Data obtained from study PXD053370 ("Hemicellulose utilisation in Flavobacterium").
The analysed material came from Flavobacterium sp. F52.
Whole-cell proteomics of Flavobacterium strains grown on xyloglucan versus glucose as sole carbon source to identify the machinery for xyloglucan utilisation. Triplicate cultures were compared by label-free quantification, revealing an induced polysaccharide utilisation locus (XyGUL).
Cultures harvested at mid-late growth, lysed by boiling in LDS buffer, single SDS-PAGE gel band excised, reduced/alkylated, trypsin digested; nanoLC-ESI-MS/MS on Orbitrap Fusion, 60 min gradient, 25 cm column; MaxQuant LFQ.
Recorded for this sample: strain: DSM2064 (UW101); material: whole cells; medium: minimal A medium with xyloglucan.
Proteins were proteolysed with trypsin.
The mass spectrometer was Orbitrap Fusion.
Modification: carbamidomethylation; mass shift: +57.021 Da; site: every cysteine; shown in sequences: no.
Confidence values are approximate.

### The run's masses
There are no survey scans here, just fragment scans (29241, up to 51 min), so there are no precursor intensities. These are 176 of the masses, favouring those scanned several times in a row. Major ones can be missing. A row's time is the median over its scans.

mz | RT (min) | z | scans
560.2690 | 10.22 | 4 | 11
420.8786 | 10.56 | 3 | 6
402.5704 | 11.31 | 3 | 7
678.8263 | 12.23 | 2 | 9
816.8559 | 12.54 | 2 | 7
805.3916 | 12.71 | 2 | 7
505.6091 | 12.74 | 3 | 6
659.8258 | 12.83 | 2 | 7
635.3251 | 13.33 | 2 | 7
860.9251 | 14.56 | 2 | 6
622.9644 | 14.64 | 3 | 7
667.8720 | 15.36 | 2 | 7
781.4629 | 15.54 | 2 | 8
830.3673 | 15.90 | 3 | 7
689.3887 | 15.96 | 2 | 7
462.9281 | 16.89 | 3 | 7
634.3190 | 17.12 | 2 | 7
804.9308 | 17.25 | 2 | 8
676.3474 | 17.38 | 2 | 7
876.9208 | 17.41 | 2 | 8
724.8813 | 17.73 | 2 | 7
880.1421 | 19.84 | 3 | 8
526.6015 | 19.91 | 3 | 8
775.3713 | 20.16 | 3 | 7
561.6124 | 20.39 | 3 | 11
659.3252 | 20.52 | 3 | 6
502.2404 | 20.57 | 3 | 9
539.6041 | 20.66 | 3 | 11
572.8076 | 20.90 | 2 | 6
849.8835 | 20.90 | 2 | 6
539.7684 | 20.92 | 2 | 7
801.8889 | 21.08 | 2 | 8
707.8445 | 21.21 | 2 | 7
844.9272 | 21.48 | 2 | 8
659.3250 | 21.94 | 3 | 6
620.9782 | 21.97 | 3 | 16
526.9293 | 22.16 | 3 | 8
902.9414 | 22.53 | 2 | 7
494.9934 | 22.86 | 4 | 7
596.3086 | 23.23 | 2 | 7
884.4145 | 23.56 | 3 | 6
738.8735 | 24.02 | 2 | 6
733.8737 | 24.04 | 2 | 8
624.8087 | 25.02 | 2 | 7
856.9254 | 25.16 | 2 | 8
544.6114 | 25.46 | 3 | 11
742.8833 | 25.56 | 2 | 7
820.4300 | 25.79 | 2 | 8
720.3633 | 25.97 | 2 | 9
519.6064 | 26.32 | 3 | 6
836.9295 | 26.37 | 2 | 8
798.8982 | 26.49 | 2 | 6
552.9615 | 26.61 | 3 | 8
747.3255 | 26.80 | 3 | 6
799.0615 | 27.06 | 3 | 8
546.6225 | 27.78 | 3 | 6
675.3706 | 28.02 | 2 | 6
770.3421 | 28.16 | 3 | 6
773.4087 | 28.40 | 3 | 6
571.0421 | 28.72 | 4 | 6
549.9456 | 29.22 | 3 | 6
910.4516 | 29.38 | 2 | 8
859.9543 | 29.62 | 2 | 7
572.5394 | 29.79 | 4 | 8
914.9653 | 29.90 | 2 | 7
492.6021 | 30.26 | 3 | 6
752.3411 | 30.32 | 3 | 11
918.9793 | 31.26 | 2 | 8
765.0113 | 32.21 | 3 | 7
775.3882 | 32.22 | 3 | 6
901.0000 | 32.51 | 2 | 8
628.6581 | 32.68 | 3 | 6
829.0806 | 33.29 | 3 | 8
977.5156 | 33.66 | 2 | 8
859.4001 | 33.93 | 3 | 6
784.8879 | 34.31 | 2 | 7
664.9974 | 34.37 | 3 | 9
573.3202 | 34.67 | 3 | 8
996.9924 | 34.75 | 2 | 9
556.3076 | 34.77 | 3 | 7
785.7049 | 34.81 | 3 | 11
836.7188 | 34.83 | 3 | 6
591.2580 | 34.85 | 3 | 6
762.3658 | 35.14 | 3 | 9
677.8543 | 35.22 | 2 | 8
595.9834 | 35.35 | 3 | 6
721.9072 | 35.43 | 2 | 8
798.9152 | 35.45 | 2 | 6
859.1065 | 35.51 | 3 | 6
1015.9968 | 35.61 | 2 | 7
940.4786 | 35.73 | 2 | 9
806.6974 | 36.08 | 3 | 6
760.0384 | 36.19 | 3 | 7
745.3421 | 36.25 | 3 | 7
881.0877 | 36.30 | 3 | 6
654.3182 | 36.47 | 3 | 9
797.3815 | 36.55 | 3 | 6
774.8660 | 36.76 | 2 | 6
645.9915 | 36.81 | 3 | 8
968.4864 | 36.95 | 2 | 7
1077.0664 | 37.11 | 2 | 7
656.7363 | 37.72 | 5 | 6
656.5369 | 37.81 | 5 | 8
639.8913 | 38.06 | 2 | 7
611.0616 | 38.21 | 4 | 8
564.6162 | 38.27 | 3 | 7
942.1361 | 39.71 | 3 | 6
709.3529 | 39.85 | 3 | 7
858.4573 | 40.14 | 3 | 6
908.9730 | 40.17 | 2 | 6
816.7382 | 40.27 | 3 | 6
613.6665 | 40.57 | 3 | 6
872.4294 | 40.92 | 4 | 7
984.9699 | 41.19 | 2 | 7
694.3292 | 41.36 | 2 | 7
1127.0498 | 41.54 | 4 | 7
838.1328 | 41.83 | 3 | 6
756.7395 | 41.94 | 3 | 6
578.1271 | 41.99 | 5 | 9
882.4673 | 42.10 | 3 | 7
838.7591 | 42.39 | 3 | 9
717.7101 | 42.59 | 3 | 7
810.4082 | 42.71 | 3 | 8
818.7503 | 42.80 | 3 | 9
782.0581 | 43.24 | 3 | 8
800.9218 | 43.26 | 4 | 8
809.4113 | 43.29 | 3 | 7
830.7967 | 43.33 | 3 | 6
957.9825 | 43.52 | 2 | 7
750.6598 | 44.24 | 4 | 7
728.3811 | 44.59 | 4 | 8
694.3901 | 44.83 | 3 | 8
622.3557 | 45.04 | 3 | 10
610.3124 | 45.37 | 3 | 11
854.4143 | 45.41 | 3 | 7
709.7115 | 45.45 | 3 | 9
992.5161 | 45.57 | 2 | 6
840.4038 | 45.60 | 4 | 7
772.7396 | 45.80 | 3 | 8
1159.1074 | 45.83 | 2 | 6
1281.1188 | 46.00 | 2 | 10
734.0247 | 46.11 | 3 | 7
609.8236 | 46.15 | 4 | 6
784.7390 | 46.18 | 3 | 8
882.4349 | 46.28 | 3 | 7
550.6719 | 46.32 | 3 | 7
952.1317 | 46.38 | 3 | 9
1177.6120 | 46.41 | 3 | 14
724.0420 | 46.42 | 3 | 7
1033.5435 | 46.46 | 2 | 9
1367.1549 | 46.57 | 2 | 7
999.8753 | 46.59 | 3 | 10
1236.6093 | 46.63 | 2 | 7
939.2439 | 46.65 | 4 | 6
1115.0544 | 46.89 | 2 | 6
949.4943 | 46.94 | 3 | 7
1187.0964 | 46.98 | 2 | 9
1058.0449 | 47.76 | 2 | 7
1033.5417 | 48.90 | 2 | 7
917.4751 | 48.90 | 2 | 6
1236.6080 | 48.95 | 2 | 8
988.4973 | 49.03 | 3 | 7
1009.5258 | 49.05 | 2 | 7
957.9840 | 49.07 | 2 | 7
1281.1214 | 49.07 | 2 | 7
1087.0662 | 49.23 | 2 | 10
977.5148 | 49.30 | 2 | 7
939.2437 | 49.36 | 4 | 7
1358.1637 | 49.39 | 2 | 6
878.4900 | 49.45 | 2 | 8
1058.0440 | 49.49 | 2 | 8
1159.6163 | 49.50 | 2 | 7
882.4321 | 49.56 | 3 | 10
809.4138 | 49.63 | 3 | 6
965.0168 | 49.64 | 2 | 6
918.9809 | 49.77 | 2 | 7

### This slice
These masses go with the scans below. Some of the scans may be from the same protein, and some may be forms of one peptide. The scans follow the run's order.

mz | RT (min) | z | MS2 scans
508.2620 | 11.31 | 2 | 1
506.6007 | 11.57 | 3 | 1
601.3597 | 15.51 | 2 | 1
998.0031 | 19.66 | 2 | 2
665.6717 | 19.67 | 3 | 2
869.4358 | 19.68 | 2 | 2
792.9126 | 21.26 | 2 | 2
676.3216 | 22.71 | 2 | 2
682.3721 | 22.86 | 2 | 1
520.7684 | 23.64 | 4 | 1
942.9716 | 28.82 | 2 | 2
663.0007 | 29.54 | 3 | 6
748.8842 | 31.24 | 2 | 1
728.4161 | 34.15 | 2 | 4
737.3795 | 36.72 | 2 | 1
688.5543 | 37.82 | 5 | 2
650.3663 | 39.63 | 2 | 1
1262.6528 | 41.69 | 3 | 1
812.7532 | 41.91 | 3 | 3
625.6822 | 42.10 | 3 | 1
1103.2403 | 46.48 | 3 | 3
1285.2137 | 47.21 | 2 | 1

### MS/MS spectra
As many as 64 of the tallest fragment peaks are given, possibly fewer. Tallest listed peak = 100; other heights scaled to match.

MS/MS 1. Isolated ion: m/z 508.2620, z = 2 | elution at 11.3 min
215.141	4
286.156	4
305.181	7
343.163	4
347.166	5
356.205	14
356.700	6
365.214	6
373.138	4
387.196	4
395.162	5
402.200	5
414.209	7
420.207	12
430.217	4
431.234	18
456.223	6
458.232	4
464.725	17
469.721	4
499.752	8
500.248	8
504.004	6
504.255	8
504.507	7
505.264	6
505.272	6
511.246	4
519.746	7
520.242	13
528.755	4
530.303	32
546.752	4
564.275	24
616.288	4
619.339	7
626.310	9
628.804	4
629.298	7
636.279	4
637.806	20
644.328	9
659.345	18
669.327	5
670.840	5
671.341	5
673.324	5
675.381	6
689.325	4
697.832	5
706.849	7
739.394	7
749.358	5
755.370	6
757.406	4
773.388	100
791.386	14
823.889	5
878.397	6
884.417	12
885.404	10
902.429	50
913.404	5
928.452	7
Assigned peaks:
215.141  a2
387.196  y6²⁺
414.209  y3-NH3
431.234  y3
499.752  prec-NH3²⁺
530.303  y4
659.345  y5
755.370  y6-H2O
773.388  y6
884.417  y7-H2O
885.404  y7-NH3
902.429  y7
Putative peptide: IENEVQQR
Match confidence: very high, 99%

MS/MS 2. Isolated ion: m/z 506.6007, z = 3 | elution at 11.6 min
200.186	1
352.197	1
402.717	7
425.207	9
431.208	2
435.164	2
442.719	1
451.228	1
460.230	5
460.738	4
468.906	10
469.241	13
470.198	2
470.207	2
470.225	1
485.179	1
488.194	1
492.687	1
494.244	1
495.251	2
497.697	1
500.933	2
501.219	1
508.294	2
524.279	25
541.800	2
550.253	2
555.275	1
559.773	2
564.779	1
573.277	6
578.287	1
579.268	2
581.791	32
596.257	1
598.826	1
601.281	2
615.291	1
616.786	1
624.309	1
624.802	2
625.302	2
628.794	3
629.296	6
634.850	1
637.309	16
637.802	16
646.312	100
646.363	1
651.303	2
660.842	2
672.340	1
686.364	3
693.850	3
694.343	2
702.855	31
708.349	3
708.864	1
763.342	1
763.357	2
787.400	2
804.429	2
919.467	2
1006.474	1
Assigned peaks:
352.197  y6²⁺
402.717  y7²⁺
431.208  y11³⁺
451.228  y8-H2O²⁺
460.230  y8²⁺
468.906  y12³⁺
469.241  y12³⁺ isotope
488.194  internal-EDKD
524.279  y9²⁺
550.253  b10-NH3²⁺
573.277  y10-NH3²⁺
581.791  y10²⁺
637.309  y11-H2O²⁺
637.802  y11-NH3²⁺
646.312  y11²⁺
672.340  b12²⁺
693.850  y12-H2O²⁺
694.343  y12-NH3²⁺
702.855  y12²⁺
787.400  y7-NH3
804.429  y7
Putative peptide: LIEDKDTAETARR
Match confidence: very high, 99%

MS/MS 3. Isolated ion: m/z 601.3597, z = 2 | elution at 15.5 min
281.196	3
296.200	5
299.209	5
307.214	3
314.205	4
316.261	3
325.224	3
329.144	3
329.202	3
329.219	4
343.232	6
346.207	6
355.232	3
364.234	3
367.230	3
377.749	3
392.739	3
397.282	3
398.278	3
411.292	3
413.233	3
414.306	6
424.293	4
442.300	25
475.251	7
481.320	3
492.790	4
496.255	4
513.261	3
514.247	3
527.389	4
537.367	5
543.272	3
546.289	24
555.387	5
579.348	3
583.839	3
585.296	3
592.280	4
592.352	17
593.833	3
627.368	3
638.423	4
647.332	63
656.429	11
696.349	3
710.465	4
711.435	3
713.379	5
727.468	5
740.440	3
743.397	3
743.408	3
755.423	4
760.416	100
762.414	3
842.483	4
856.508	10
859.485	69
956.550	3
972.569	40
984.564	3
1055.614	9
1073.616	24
Assigned peaks:
314.205  internal-TIV
325.224  b3-H2O
329.144  internal-AEQ
343.232  b3
346.207  y3
355.232  b7-H2O²⁺
364.234  b7²⁺
414.306  a4
424.293  b4-H2O
442.300  b4
475.251  y4
492.790  b9²⁺
527.389  a5
537.367  b5-H2O
546.289  y5
555.387  b5
592.352  prec-H2O²⁺
638.423  b6-H2O
647.332  y6
656.429  b6
727.468  b7
743.397  y7-NH3
760.416  y7
856.508  b8
859.485  y8
972.569  y9
984.564  b9
1055.614  b10
1073.616  y10
Putative peptide: KTIVLTAEQAK
Match confidence: very high, 99%

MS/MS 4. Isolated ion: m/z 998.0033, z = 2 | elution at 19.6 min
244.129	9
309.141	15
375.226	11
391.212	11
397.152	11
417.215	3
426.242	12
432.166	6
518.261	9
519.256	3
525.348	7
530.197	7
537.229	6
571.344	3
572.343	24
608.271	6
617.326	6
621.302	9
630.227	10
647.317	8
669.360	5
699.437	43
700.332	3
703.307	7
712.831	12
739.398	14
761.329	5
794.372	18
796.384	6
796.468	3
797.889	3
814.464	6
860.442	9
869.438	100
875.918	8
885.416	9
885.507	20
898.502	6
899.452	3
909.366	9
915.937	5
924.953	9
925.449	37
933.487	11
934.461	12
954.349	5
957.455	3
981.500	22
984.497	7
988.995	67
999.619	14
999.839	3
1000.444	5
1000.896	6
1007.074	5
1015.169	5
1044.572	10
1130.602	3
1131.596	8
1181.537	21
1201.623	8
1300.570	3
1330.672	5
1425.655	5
Assigned peaks:
244.129  internal-DK
375.226  y3
518.261  b4
571.344  y5
608.271  internal-PYFEA
647.317  b5-H2O
699.437  y6
712.831  b13²⁺
794.372  b6
796.468  y7-H2O
814.464  y7
860.442  y16-H2O²⁺
869.438  y16²⁺
885.507  y8
915.937  b17-H2O²⁺
924.953  b17²⁺
933.487  y17²⁺
988.995  prec-H2O²⁺
1130.602  y11
1181.537  b11
1201.623  y12
1330.672  y13
Putative peptide: EKPYFEASTGADKPVEVK
Match confidence: very high, 99%

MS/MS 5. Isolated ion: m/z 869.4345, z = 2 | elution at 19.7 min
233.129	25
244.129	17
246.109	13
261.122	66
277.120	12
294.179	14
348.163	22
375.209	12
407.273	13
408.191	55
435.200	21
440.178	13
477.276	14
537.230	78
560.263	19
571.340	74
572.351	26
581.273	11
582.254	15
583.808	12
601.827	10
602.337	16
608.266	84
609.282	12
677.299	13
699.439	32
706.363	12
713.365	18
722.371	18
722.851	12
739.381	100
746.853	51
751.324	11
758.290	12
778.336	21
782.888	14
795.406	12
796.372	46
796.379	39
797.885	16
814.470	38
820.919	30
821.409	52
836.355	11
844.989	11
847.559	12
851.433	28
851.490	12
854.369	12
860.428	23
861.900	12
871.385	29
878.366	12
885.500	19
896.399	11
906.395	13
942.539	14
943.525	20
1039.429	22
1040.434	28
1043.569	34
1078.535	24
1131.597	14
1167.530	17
Against scan 4, this peptide measures about 257.14 Da lighter. Recurring here: scan 4's y5, y6, y7 and y8. Moved by the same mass, divided by the ion's charge: scan 4's b4 to 261.122 (b2 here), b6 to 537.230 (b4 here), b17²⁺ to 796.379 (b15²⁺ here).
Assigned peaks:
233.129  a2
244.129  internal-DK
246.109  internal-STG
261.122  b2
277.120  internal-FE
408.191  b3
440.178  internal-YFE
537.230  b4
571.340  y5
608.266  b5
677.299  b6-H2O
699.439  y6
739.381  y14²⁺
746.853  b14²⁺
778.336  b7-H2O
796.379  b15²⁺
814.470  y7
820.919  y15²⁺
860.428  prec-H2O²⁺
885.500  y8
906.395  b9-H2O
942.539  y9
1039.429  b10
1040.434  b10 isotope
1043.569  y10
1167.530  b11
Putative peptide: PYFEASTGADKPVEVK
Match confidence: very high, 99%

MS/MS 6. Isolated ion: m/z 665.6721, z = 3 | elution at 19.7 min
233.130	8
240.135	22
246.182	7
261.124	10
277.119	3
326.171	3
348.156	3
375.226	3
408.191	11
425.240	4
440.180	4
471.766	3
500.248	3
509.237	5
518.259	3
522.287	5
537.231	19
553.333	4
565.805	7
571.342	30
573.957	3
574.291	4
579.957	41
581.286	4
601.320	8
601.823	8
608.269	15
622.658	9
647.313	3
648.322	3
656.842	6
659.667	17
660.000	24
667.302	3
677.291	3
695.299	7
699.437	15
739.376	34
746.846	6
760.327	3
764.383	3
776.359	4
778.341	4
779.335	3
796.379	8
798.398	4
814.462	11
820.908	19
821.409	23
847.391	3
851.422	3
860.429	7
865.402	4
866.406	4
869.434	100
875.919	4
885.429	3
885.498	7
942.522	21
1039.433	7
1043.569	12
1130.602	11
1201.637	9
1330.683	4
Same neutral mass as scan 4, in a different charge state and at about the same time. Recurring here: scan 4's y5, y6, y7, y8, y11, y12, y13 and y16²⁺.
Assigned peaks:
233.130  internal-PY-CO
240.135  b2-H2O
246.182  y2
261.124  internal-PY
277.119  internal-FE
326.171  internal-PVE
348.156  internal-FEA
375.226  y3
408.191  internal-PYF
425.240  internal-PVEV
440.180  internal-YFE
471.766  y9²⁺
500.248  b4-H2O
518.259  b4
522.287  y10²⁺
537.231  internal-PYFE
553.333  y5-H2O
565.805  y11²⁺
571.342  y5
579.957  y16³⁺
601.320  y12²⁺
601.823  y12²⁺ isotope
608.269  internal-PYFEA
622.658  y17³⁺
647.313  b5-H2O
656.842  y13-H2O²⁺
659.667  prec-H2O³⁺
660.000  prec-NH3³⁺
695.299  internal-PYFEAS
699.437  y6
739.376  y14²⁺
776.359  b6-H2O
814.462  y7
820.908  y15²⁺
821.409  y15²⁺ isotope
847.391  b7-H2O
860.429  y16-H2O²⁺
865.402  b7
866.406  b16-H2O²⁺
869.434  y16²⁺
885.498  y8
942.522  y9
1043.569  y10
1130.602  y11
1201.637  y12
1330.683  y13
Putative peptide: EKPYFEASTGADKPVEVK
Match confidence: very high, 99%

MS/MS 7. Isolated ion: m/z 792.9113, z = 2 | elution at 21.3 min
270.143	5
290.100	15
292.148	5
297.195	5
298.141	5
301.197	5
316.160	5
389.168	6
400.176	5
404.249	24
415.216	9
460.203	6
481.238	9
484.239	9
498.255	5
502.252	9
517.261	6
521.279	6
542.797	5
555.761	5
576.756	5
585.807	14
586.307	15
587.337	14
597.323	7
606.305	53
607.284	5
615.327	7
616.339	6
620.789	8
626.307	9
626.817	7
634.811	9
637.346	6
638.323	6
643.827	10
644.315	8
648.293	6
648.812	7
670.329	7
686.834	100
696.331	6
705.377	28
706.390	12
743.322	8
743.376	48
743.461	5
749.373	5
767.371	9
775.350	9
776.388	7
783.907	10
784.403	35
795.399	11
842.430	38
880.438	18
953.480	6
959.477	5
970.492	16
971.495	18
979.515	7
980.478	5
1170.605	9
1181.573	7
Assigned peaks:
389.168  internal-VSDS
404.249  y4
415.216  b4
484.239  b5-H2O
502.252  b5
585.807  y11²⁺
586.307  y11²⁺ isotope
587.337  a6
597.323  b6-H2O
606.305  y6
615.327  b6
634.811  b12²⁺
670.329  b13²⁺
686.834  y13²⁺
705.377  y7
743.376  y14²⁺
783.907  prec-H2O²⁺
784.403  prec-NH3²⁺
842.430  y8
880.438  b8
970.492  y9
971.495  y9 isotope
979.515  b9
1170.605  y11
1181.573  b11
Putative peptide: VLSDSIQHVSDSAVK
Match confidence: very high, 99%

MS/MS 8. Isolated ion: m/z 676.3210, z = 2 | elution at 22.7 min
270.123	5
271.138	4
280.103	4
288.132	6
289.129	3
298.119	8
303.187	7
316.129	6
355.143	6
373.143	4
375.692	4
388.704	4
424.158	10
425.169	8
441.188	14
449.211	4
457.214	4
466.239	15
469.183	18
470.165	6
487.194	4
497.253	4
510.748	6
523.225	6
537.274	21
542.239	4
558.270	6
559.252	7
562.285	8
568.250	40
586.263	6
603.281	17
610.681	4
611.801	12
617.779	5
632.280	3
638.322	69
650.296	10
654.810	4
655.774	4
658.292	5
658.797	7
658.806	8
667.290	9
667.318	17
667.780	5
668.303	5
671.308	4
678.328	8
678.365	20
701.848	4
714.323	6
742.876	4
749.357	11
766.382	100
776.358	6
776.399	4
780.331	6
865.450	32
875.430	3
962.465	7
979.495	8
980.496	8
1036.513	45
Assigned peaks:
271.138  internal-GNV
288.132  a2
298.119  b2-H2O
316.129  b2
355.143  b3-H2O
449.211  y3-NH3
466.239  y3
469.183  b4-H2O
470.165  b4-NH3
487.194  b4
537.274  y4
558.270  a5
568.250  b5-H2O
586.263  b5
603.281  y10-NH3²⁺
611.801  y10²⁺
638.322  y5
667.318  prec-H2O²⁺
714.323  b6
749.357  y6-NH3
766.382  y6
865.450  y7
962.465  y8-NH3
979.495  y8
980.496  y8 isotope
1036.513  y9
Putative peptide: EWGNVQTAYQR
Match confidence: very high, 99%

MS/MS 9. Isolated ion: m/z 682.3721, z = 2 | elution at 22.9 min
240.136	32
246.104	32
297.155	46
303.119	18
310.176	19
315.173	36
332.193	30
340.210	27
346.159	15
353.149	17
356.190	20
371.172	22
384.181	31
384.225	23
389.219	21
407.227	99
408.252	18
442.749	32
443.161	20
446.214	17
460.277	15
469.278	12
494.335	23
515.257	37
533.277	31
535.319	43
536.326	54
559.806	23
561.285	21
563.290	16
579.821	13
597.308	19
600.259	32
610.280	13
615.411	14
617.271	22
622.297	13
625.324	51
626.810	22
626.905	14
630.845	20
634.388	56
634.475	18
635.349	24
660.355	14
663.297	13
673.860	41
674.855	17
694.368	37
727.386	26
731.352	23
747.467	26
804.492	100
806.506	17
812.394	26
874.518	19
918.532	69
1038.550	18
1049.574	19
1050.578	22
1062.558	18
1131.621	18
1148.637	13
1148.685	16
Assigned peaks:
297.155  b3-H2O
310.176  y2
407.227  y3
535.319  y4
617.271  b6
634.388  y5
673.860  prec-NH3²⁺
747.467  y6
804.492  y7
812.394  b8-NH3
918.532  y8
1049.574  y9
1050.578  y9 isotope
1131.621  y10-NH3
1148.637  y10
Putative peptide: NTVMNGLVKPYK
Match confidence: very high, 99%

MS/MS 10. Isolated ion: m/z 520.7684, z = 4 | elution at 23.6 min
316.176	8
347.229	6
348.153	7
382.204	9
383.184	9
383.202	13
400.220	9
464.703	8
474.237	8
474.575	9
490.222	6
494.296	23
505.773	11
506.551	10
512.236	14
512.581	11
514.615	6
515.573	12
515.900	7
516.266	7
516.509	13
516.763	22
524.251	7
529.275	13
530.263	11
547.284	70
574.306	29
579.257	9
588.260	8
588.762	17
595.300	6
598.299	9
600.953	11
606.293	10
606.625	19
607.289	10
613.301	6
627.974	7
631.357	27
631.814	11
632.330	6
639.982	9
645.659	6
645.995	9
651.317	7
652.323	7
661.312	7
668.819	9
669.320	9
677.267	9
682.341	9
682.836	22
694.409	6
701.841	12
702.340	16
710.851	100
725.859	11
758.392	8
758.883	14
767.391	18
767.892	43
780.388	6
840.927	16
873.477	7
Assigned peaks:
316.176  y5²⁺
347.229  y3
348.153  internal-AEF
382.204  b4-H2O
383.202  y9³⁺
400.220  b4
474.237  y12³⁺
474.575  y12³⁺ isotope
494.296  y4
505.773  y8²⁺
516.266  prec-H2O⁴⁺
516.509  prec-NH3⁴⁺
516.763  prec-NH3⁴⁺ isotope
529.275  b5-H2O
530.263  b5-NH3
547.284  b5
574.306  y9²⁺
595.300  b11-H2O²⁺
631.357  y5
631.814  y10²⁺
651.317  y17³⁺
668.819  b12²⁺
669.320  b12²⁺ isotope
682.341  y11²⁺
701.841  y12-H2O²⁺
702.340  y12-NH3²⁺
710.851  y12²⁺
758.392  y13-H2O²⁺
758.883  y13-NH3²⁺
767.391  y13²⁺
840.927  y14²⁺
873.477  y7
Putative peptide: KAAEFLGTDHHEIHFTVK
Match confidence: very high, 99%

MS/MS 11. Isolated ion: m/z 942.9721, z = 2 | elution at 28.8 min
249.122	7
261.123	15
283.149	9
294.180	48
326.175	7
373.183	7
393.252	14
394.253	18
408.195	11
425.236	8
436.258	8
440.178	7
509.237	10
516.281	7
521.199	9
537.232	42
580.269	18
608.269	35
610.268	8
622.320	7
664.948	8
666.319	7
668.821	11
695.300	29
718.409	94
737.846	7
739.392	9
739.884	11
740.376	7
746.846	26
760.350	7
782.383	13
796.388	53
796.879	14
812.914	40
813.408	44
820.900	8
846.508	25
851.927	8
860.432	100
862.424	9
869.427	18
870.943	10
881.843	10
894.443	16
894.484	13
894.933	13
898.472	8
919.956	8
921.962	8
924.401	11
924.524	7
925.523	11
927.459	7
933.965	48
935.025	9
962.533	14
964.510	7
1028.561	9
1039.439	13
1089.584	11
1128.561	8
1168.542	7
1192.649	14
Against scan 5, the neutral mass is about 147.08 Da heavier. Recurring here: scan 5's b2, b3, b4, b5, b10, b14²⁺ and b15²⁺. Moved by the same mass, divided by the ion's charge: that scan's y5 to 718.409 (y6 here), y6 to 846.508 (y7 here), y14²⁺ to 812.914 (y15²⁺ here), y15²⁺ to 894.443 (y16²⁺ here).
Assigned peaks:
261.123  b2
294.180  y2
393.252  y3
408.195  b3
425.236  internal-PVEV
440.178  internal-YFE
509.237  a4
537.232  b4
608.269  b5
695.300  b6
718.409  y6
737.846  b14-H2O²⁺
739.392  y14²⁺
746.846  b14²⁺
796.388  b15²⁺
812.914  y15²⁺
846.508  y7
851.927  b16-NH3²⁺
860.432  b16²⁺
894.443  y16²⁺
924.401  b9
933.965  prec-H2O²⁺
1039.439  b10
1089.584  y10
Putative peptide: PYFEASTGADKPVEVKF
Match confidence: very high, 99%

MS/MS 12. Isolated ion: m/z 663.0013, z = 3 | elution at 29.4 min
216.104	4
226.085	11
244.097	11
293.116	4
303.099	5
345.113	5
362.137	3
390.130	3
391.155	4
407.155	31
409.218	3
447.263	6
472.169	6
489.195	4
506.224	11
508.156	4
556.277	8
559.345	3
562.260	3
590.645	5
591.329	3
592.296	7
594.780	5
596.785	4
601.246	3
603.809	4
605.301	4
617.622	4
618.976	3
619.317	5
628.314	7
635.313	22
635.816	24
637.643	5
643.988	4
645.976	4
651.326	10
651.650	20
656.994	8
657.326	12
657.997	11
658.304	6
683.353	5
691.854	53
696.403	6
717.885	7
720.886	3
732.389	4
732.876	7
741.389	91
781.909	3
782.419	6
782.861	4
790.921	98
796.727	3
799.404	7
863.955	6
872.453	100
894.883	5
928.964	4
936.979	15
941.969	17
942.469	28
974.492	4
Assigned peaks:
226.085  b2-H2O
390.130  b3-NH3
407.155  b3
409.218  internal-LSAH
489.195  b4-NH3
506.224  b4
556.277  y9²⁺
559.345  y5
635.313  y11²⁺
635.816  y11²⁺ isotope
656.994  prec-H2O³⁺
657.326  prec-NH3³⁺
691.854  y12²⁺
696.403  y6
732.389  y13-H2O²⁺
732.876  y13-NH3²⁺
741.389  y13²⁺
781.909  y14-H2O²⁺
782.419  y14-NH3²⁺
790.921  y14²⁺
872.453  y15²⁺
936.979  y16²⁺
974.492  y8
Putative peptide: NEYVVLSAHYDHIGIEK
Match confidence: very high, 99%

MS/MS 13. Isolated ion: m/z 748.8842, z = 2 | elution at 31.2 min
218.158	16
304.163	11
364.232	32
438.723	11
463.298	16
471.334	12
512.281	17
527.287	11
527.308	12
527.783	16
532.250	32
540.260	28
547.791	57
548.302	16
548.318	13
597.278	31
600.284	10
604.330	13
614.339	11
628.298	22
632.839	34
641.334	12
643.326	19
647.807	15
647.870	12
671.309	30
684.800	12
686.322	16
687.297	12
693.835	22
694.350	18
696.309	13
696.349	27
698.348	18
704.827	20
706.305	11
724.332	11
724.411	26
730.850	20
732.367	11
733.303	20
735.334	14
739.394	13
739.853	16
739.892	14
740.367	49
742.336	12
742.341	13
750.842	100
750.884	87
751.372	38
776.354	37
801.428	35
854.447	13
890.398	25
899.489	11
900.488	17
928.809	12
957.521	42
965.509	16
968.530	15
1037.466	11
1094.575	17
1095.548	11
Assigned peaks:
532.250  y4
540.260  b5
547.791  y10²⁺
597.278  b6
604.330  y11²⁺
632.839  y12²⁺
696.349  b7
739.892  prec-H2O²⁺
740.367  prec-NH3²⁺
801.428  y7
900.488  y8
957.521  y9
965.509  b10
1094.575  y10
Putative peptide: TMGIHGVGVIPEMR
Match confidence: very high, 99%

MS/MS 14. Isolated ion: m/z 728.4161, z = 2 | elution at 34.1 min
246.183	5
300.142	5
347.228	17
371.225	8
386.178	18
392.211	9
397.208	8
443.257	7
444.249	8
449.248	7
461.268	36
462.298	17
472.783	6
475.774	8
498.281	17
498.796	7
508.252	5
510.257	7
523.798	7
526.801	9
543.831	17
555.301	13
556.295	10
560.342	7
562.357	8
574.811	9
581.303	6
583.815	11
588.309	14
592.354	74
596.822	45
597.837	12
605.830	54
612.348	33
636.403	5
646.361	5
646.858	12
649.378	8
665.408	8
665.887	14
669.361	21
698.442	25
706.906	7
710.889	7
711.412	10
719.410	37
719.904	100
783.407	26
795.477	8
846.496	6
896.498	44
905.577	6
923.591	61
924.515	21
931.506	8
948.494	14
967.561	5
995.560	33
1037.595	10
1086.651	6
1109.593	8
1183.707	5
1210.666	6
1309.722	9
Assigned peaks:
246.183  y2
347.228  y3
386.178  b3
392.211  b7²⁺
443.257  y4-H2O
444.249  y4-NH3
461.268  y4
498.281  b9²⁺
555.301  b10²⁺
560.342  y5
596.822  b11-H2O²⁺
605.830  b11²⁺
612.348  b5
646.361  b12-H2O²⁺
646.858  b12-NH3²⁺
669.361  b6
719.410  prec-H2O²⁺
719.904  prec-NH3²⁺
783.407  b7
896.498  b8
967.561  a9
995.560  b9
1109.593  b10
1210.666  b11
1309.722  b12
Putative peptide: RNDLIGNLVNTVK
Match confidence: very high, 99%

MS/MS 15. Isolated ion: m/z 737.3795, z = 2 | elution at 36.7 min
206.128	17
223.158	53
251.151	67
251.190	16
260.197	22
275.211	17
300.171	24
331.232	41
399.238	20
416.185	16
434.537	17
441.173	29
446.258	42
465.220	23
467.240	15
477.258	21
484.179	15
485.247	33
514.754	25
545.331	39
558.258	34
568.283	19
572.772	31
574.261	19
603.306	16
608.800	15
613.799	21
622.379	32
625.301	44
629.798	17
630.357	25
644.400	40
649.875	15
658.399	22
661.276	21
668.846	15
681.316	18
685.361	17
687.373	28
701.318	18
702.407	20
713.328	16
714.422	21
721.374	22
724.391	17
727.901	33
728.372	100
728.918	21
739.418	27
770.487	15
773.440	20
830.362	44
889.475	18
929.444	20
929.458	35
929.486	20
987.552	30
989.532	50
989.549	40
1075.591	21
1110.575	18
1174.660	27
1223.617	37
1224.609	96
Assigned peaks:
223.158  a2
251.151  b2
260.197  y2
331.232  y3
446.258  y4
465.220  b8²⁺
467.240  b4-H2O
485.247  b4
514.754  b9²⁺
545.331  y5
568.283  b5-H2O
603.306  y11-H2O²⁺
644.400  y6
668.846  y12²⁺
701.318  b6
728.372  prec-H2O²⁺
773.440  y7
830.362  b7
929.444  b8
989.532  y9
1223.617  y11
Putative peptide: HLSFTDEVVDAIK
Match confidence: very high, 99%

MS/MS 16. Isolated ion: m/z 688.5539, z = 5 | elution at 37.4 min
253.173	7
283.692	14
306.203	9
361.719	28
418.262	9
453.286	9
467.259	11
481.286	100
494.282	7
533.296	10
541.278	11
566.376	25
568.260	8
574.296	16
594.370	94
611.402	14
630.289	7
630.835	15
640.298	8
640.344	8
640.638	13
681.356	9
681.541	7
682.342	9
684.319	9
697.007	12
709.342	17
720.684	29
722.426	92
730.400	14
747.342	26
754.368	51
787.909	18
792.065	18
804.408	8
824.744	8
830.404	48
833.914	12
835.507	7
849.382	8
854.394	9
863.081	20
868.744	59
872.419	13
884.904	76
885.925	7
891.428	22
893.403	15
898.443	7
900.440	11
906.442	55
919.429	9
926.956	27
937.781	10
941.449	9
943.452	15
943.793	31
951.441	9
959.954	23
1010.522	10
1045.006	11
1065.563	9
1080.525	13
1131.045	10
Assigned peaks: -
Putative peptide: no reliable match
Part of the spectrum fits: IRPNIQLDDITAGIHNNYELHLEQVEQHK, 5+, precursor 688.35. Ions: b4 481.286, b5 594.370, y5 640.344, b6 722.426, y8 1010.522, b9 1065.563

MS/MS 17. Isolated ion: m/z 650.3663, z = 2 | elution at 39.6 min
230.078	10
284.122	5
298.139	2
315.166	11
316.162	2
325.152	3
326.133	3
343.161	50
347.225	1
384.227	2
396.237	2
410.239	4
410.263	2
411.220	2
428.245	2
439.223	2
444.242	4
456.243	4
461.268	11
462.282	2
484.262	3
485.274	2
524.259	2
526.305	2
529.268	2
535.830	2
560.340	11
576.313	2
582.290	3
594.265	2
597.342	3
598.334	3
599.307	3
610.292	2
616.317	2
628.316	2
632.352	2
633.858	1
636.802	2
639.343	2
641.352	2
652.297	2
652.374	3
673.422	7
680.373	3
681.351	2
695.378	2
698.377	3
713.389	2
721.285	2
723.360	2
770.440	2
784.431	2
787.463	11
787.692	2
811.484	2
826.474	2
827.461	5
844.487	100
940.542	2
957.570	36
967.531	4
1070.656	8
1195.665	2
Compared with scan 14, the neutral mass is about 156.10 Da lighter. The peaks in common include that scan's y3, y4 and y5. Shifted by that mass: that scan's b3 to 230.078 (b2 here), b5 to 456.243 (b4 here).
Assigned peaks:
230.078  b2
315.166  a3
325.152  b3-H2O
326.133  b3-NH3
343.161  b3
347.225  y3
428.245  a4
439.223  b4-NH3
444.242  y4-NH3
456.243  b4
461.268  y4
535.830  y10²⁺
560.340  y5
641.352  prec-H2O²⁺
673.422  y6
723.360  b7-NH3
770.440  y7-NH3
787.463  y7
826.474  y8-H2O
827.461  y8-NH3
844.487  y8
940.542  y9-NH3
957.570  y9
1070.656  y10
Putative peptide: NDLIGNLVNTVK
Match confidence: very high, 99%

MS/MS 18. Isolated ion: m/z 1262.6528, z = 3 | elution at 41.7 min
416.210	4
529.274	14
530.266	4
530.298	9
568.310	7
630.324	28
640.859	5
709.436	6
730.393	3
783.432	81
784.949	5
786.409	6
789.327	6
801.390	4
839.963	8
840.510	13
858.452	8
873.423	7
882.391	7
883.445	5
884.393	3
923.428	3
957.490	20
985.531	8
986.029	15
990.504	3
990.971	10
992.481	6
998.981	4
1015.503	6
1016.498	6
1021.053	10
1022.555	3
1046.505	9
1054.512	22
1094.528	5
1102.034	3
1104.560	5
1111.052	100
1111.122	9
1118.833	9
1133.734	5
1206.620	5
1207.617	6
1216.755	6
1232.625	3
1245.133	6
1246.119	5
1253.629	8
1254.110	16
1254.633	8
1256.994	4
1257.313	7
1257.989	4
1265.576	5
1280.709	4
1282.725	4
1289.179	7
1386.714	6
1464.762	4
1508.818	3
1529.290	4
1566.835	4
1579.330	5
Assigned peaks:
416.210  b4
529.274  y4
568.310  internal-PVKEN
630.324  y5
640.859  y11²⁺
783.432  y14²⁺
839.963  y15²⁺
873.423  b15²⁺
884.393  b8-H2O
957.490  y8
985.531  y17²⁺
986.029  y17²⁺ isotope
1015.503  b9
1016.498  b9 isotope
1021.053  y18²⁺
1054.512  b18²⁺
1094.528  b10-H2O
1102.034  b19-H2O²⁺
1111.052  b19²⁺
1253.629  b22²⁺
1256.994  prec-NH3³⁺
1280.709  y11
1464.762  b26²⁺
1529.290  b27²⁺
Putative peptide: SQSLIEDEIPVKENYAYQIPTSPLIVEVTPQER
Match confidence: high, 90%

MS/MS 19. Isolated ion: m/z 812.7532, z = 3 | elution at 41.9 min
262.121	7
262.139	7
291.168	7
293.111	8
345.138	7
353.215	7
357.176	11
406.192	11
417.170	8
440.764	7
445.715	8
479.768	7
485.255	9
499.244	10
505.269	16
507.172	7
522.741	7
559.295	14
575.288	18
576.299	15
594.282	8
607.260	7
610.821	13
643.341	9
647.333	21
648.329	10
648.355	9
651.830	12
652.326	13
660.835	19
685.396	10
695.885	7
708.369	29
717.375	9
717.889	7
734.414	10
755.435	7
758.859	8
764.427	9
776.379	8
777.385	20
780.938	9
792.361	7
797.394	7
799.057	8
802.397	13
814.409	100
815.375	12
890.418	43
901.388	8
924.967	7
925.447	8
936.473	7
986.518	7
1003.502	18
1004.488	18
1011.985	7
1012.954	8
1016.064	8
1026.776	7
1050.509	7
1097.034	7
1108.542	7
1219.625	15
Assigned peaks: -
Putative peptide: no reliable match

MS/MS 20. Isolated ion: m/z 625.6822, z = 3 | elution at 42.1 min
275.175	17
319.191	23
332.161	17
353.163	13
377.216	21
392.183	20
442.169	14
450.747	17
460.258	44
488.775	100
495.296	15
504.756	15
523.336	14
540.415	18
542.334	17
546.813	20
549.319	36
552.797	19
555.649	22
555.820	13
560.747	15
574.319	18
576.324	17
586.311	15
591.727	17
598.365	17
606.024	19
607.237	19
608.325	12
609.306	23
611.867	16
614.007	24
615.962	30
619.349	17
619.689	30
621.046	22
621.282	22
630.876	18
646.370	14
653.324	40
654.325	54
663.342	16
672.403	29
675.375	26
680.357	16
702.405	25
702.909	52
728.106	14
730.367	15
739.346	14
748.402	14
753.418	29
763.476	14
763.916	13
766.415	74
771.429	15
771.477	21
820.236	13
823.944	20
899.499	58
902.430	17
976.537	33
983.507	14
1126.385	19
Assigned peaks:
332.161  internal-PSF
377.216  b7-H2O²⁺
392.183  internal-YLD
460.258  b4
488.775  y8²⁺
546.813  b10-NH3²⁺
552.797  y9²⁺
574.319  internal-PLLSY
611.867  b11²⁺
619.689  prec-H2O³⁺
646.370  b12-H2O²⁺
653.324  y5
748.402  y6-H2O
753.418  b7-H2O
766.415  y6
771.429  b7
899.499  b8
976.537  y8
Putative peptide: KPSFPLTQPLLSYLDR
Match confidence: high, 90%

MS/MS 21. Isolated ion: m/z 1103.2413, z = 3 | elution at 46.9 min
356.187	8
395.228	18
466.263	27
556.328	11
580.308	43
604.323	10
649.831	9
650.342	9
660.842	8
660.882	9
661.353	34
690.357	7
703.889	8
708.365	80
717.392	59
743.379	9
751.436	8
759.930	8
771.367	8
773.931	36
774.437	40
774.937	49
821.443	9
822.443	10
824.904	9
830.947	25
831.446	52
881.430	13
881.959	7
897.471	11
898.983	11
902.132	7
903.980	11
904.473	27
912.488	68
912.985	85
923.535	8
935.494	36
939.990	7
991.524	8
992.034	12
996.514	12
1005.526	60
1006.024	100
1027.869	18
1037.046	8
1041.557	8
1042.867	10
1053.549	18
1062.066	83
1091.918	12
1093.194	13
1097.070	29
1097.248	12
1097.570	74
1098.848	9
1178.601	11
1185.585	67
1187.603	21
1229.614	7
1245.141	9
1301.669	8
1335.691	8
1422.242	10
Assigned peaks:
395.228  y3
466.263  y4
580.308  y5
649.831  y11²⁺
660.842  b13²⁺
690.357  y6-H2O
708.365  y6
717.392  b14²⁺
751.436  b7
773.931  b15²⁺
774.437  b15²⁺ isotope
774.937  b15²⁺ 2nd isotope
821.443  y7
822.443  b16-NH3²⁺
830.947  b16²⁺
881.430  y14²⁺
903.980  b17-NH3²⁺
912.488  b17²⁺
912.985  b17²⁺ isotope
923.535  b9
935.494  y8
996.514  b18-H2O²⁺
1005.526  b18²⁺
1006.024  b18²⁺ isotope
1053.549  b19-NH3²⁺
1062.066  b19²⁺
1097.070  b20-NH3²⁺
1097.248  prec-H2O³⁺
1097.570  prec-NH3³⁺
1178.601  b21-NH3²⁺
1185.585  y10
Putative peptide: LN[Deamidated]GLRPVTAGPENLINYWISYNLQNATFK
Match confidence: high, 85%
Not ruled out: none of these (very low, 15%)

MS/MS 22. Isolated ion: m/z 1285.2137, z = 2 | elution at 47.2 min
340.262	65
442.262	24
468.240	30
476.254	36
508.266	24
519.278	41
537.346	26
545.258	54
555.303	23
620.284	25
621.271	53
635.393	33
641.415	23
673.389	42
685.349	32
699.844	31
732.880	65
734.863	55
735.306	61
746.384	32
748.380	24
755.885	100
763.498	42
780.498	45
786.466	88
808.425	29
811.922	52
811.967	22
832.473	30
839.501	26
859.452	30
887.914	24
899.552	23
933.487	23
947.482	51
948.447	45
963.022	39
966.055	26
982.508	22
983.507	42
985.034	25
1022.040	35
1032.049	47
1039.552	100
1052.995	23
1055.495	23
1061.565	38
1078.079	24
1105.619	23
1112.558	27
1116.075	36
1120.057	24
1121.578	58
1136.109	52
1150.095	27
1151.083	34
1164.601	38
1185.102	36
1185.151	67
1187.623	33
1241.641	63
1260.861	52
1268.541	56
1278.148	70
Assigned peaks:
340.262  b3
673.389  y7
780.498  b8
786.466  y8
899.552  y9
Putative peptide: IIIAGNVVTGEMTEELLLAGADIVK
Match confidence: low, 60%
Not ruled out: none of these (low, 40%)

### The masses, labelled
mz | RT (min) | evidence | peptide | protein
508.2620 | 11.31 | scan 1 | IENEVQQR | -
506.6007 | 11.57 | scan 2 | LIEDKDTAETARR | -
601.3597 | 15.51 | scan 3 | KTIVLTAEQAK | -
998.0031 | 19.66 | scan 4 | EKPYFEASTGADKPVEVK | LemA family protein (A0A444W1I9)
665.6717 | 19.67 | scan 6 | EKPYFEASTGADKPVEVK | LemA family protein (A0A444W1I9)
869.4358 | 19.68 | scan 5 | PYFEASTGADKPVEVK | LemA family protein (A0A444W1I9)
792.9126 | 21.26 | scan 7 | VLSDSIQHVSDSAVK | -
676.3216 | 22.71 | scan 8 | EWGNVQTAYQR | LemA family protein (A0A444W1I9)
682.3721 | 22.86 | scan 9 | NTVMNGLVKPYK | -
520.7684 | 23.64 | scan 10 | KAAEFLGTDHHEIHFTVK | -
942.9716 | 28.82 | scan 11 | PYFEASTGADKPVEVKF | LemA family protein (A0A444W1I9)
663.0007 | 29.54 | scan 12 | NEYVVLSAHYDHIGIEK | -
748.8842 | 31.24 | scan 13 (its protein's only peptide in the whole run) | TMGIHGVGVIPEMR | Acetyltransferase (GNAT) family protein (A0AAC9D6C2) (rests on one peptide)
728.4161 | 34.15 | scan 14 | RNDLIGNLVNTVK | LemA family protein (A0A444W1I9)
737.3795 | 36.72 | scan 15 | HLSFTDEVVDAIK | -
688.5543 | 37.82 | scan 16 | not assigned | -
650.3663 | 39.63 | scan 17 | NDLIGNLVNTVK | LemA family protein (A0A444W1I9)
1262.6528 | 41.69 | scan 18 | SQSLIEDEIPVKENYAYQIPTSPLIVEVTPQER | -
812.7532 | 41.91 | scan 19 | not assigned | -
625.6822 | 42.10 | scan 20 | KPSFPLTQPLLSYLDR | -
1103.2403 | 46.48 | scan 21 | LN[Deamidated]GLRPVTAGPENLINYWISYNLQNATFK | -
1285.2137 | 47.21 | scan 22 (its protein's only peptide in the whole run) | IIIAGNVVTGEMTEELLLAGADIVK (uncertain) | guaC, if the peptide is right (rests on one peptide)

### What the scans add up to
- Scans 4, 5, 6, 8, 11, 14 and 17: 6 peptides of LemA family protein (NU08_1251, A0A444W1I9, Flavobacterium anhuiense). These scans cover residues 39-62 and 176-194 of its 194 residues.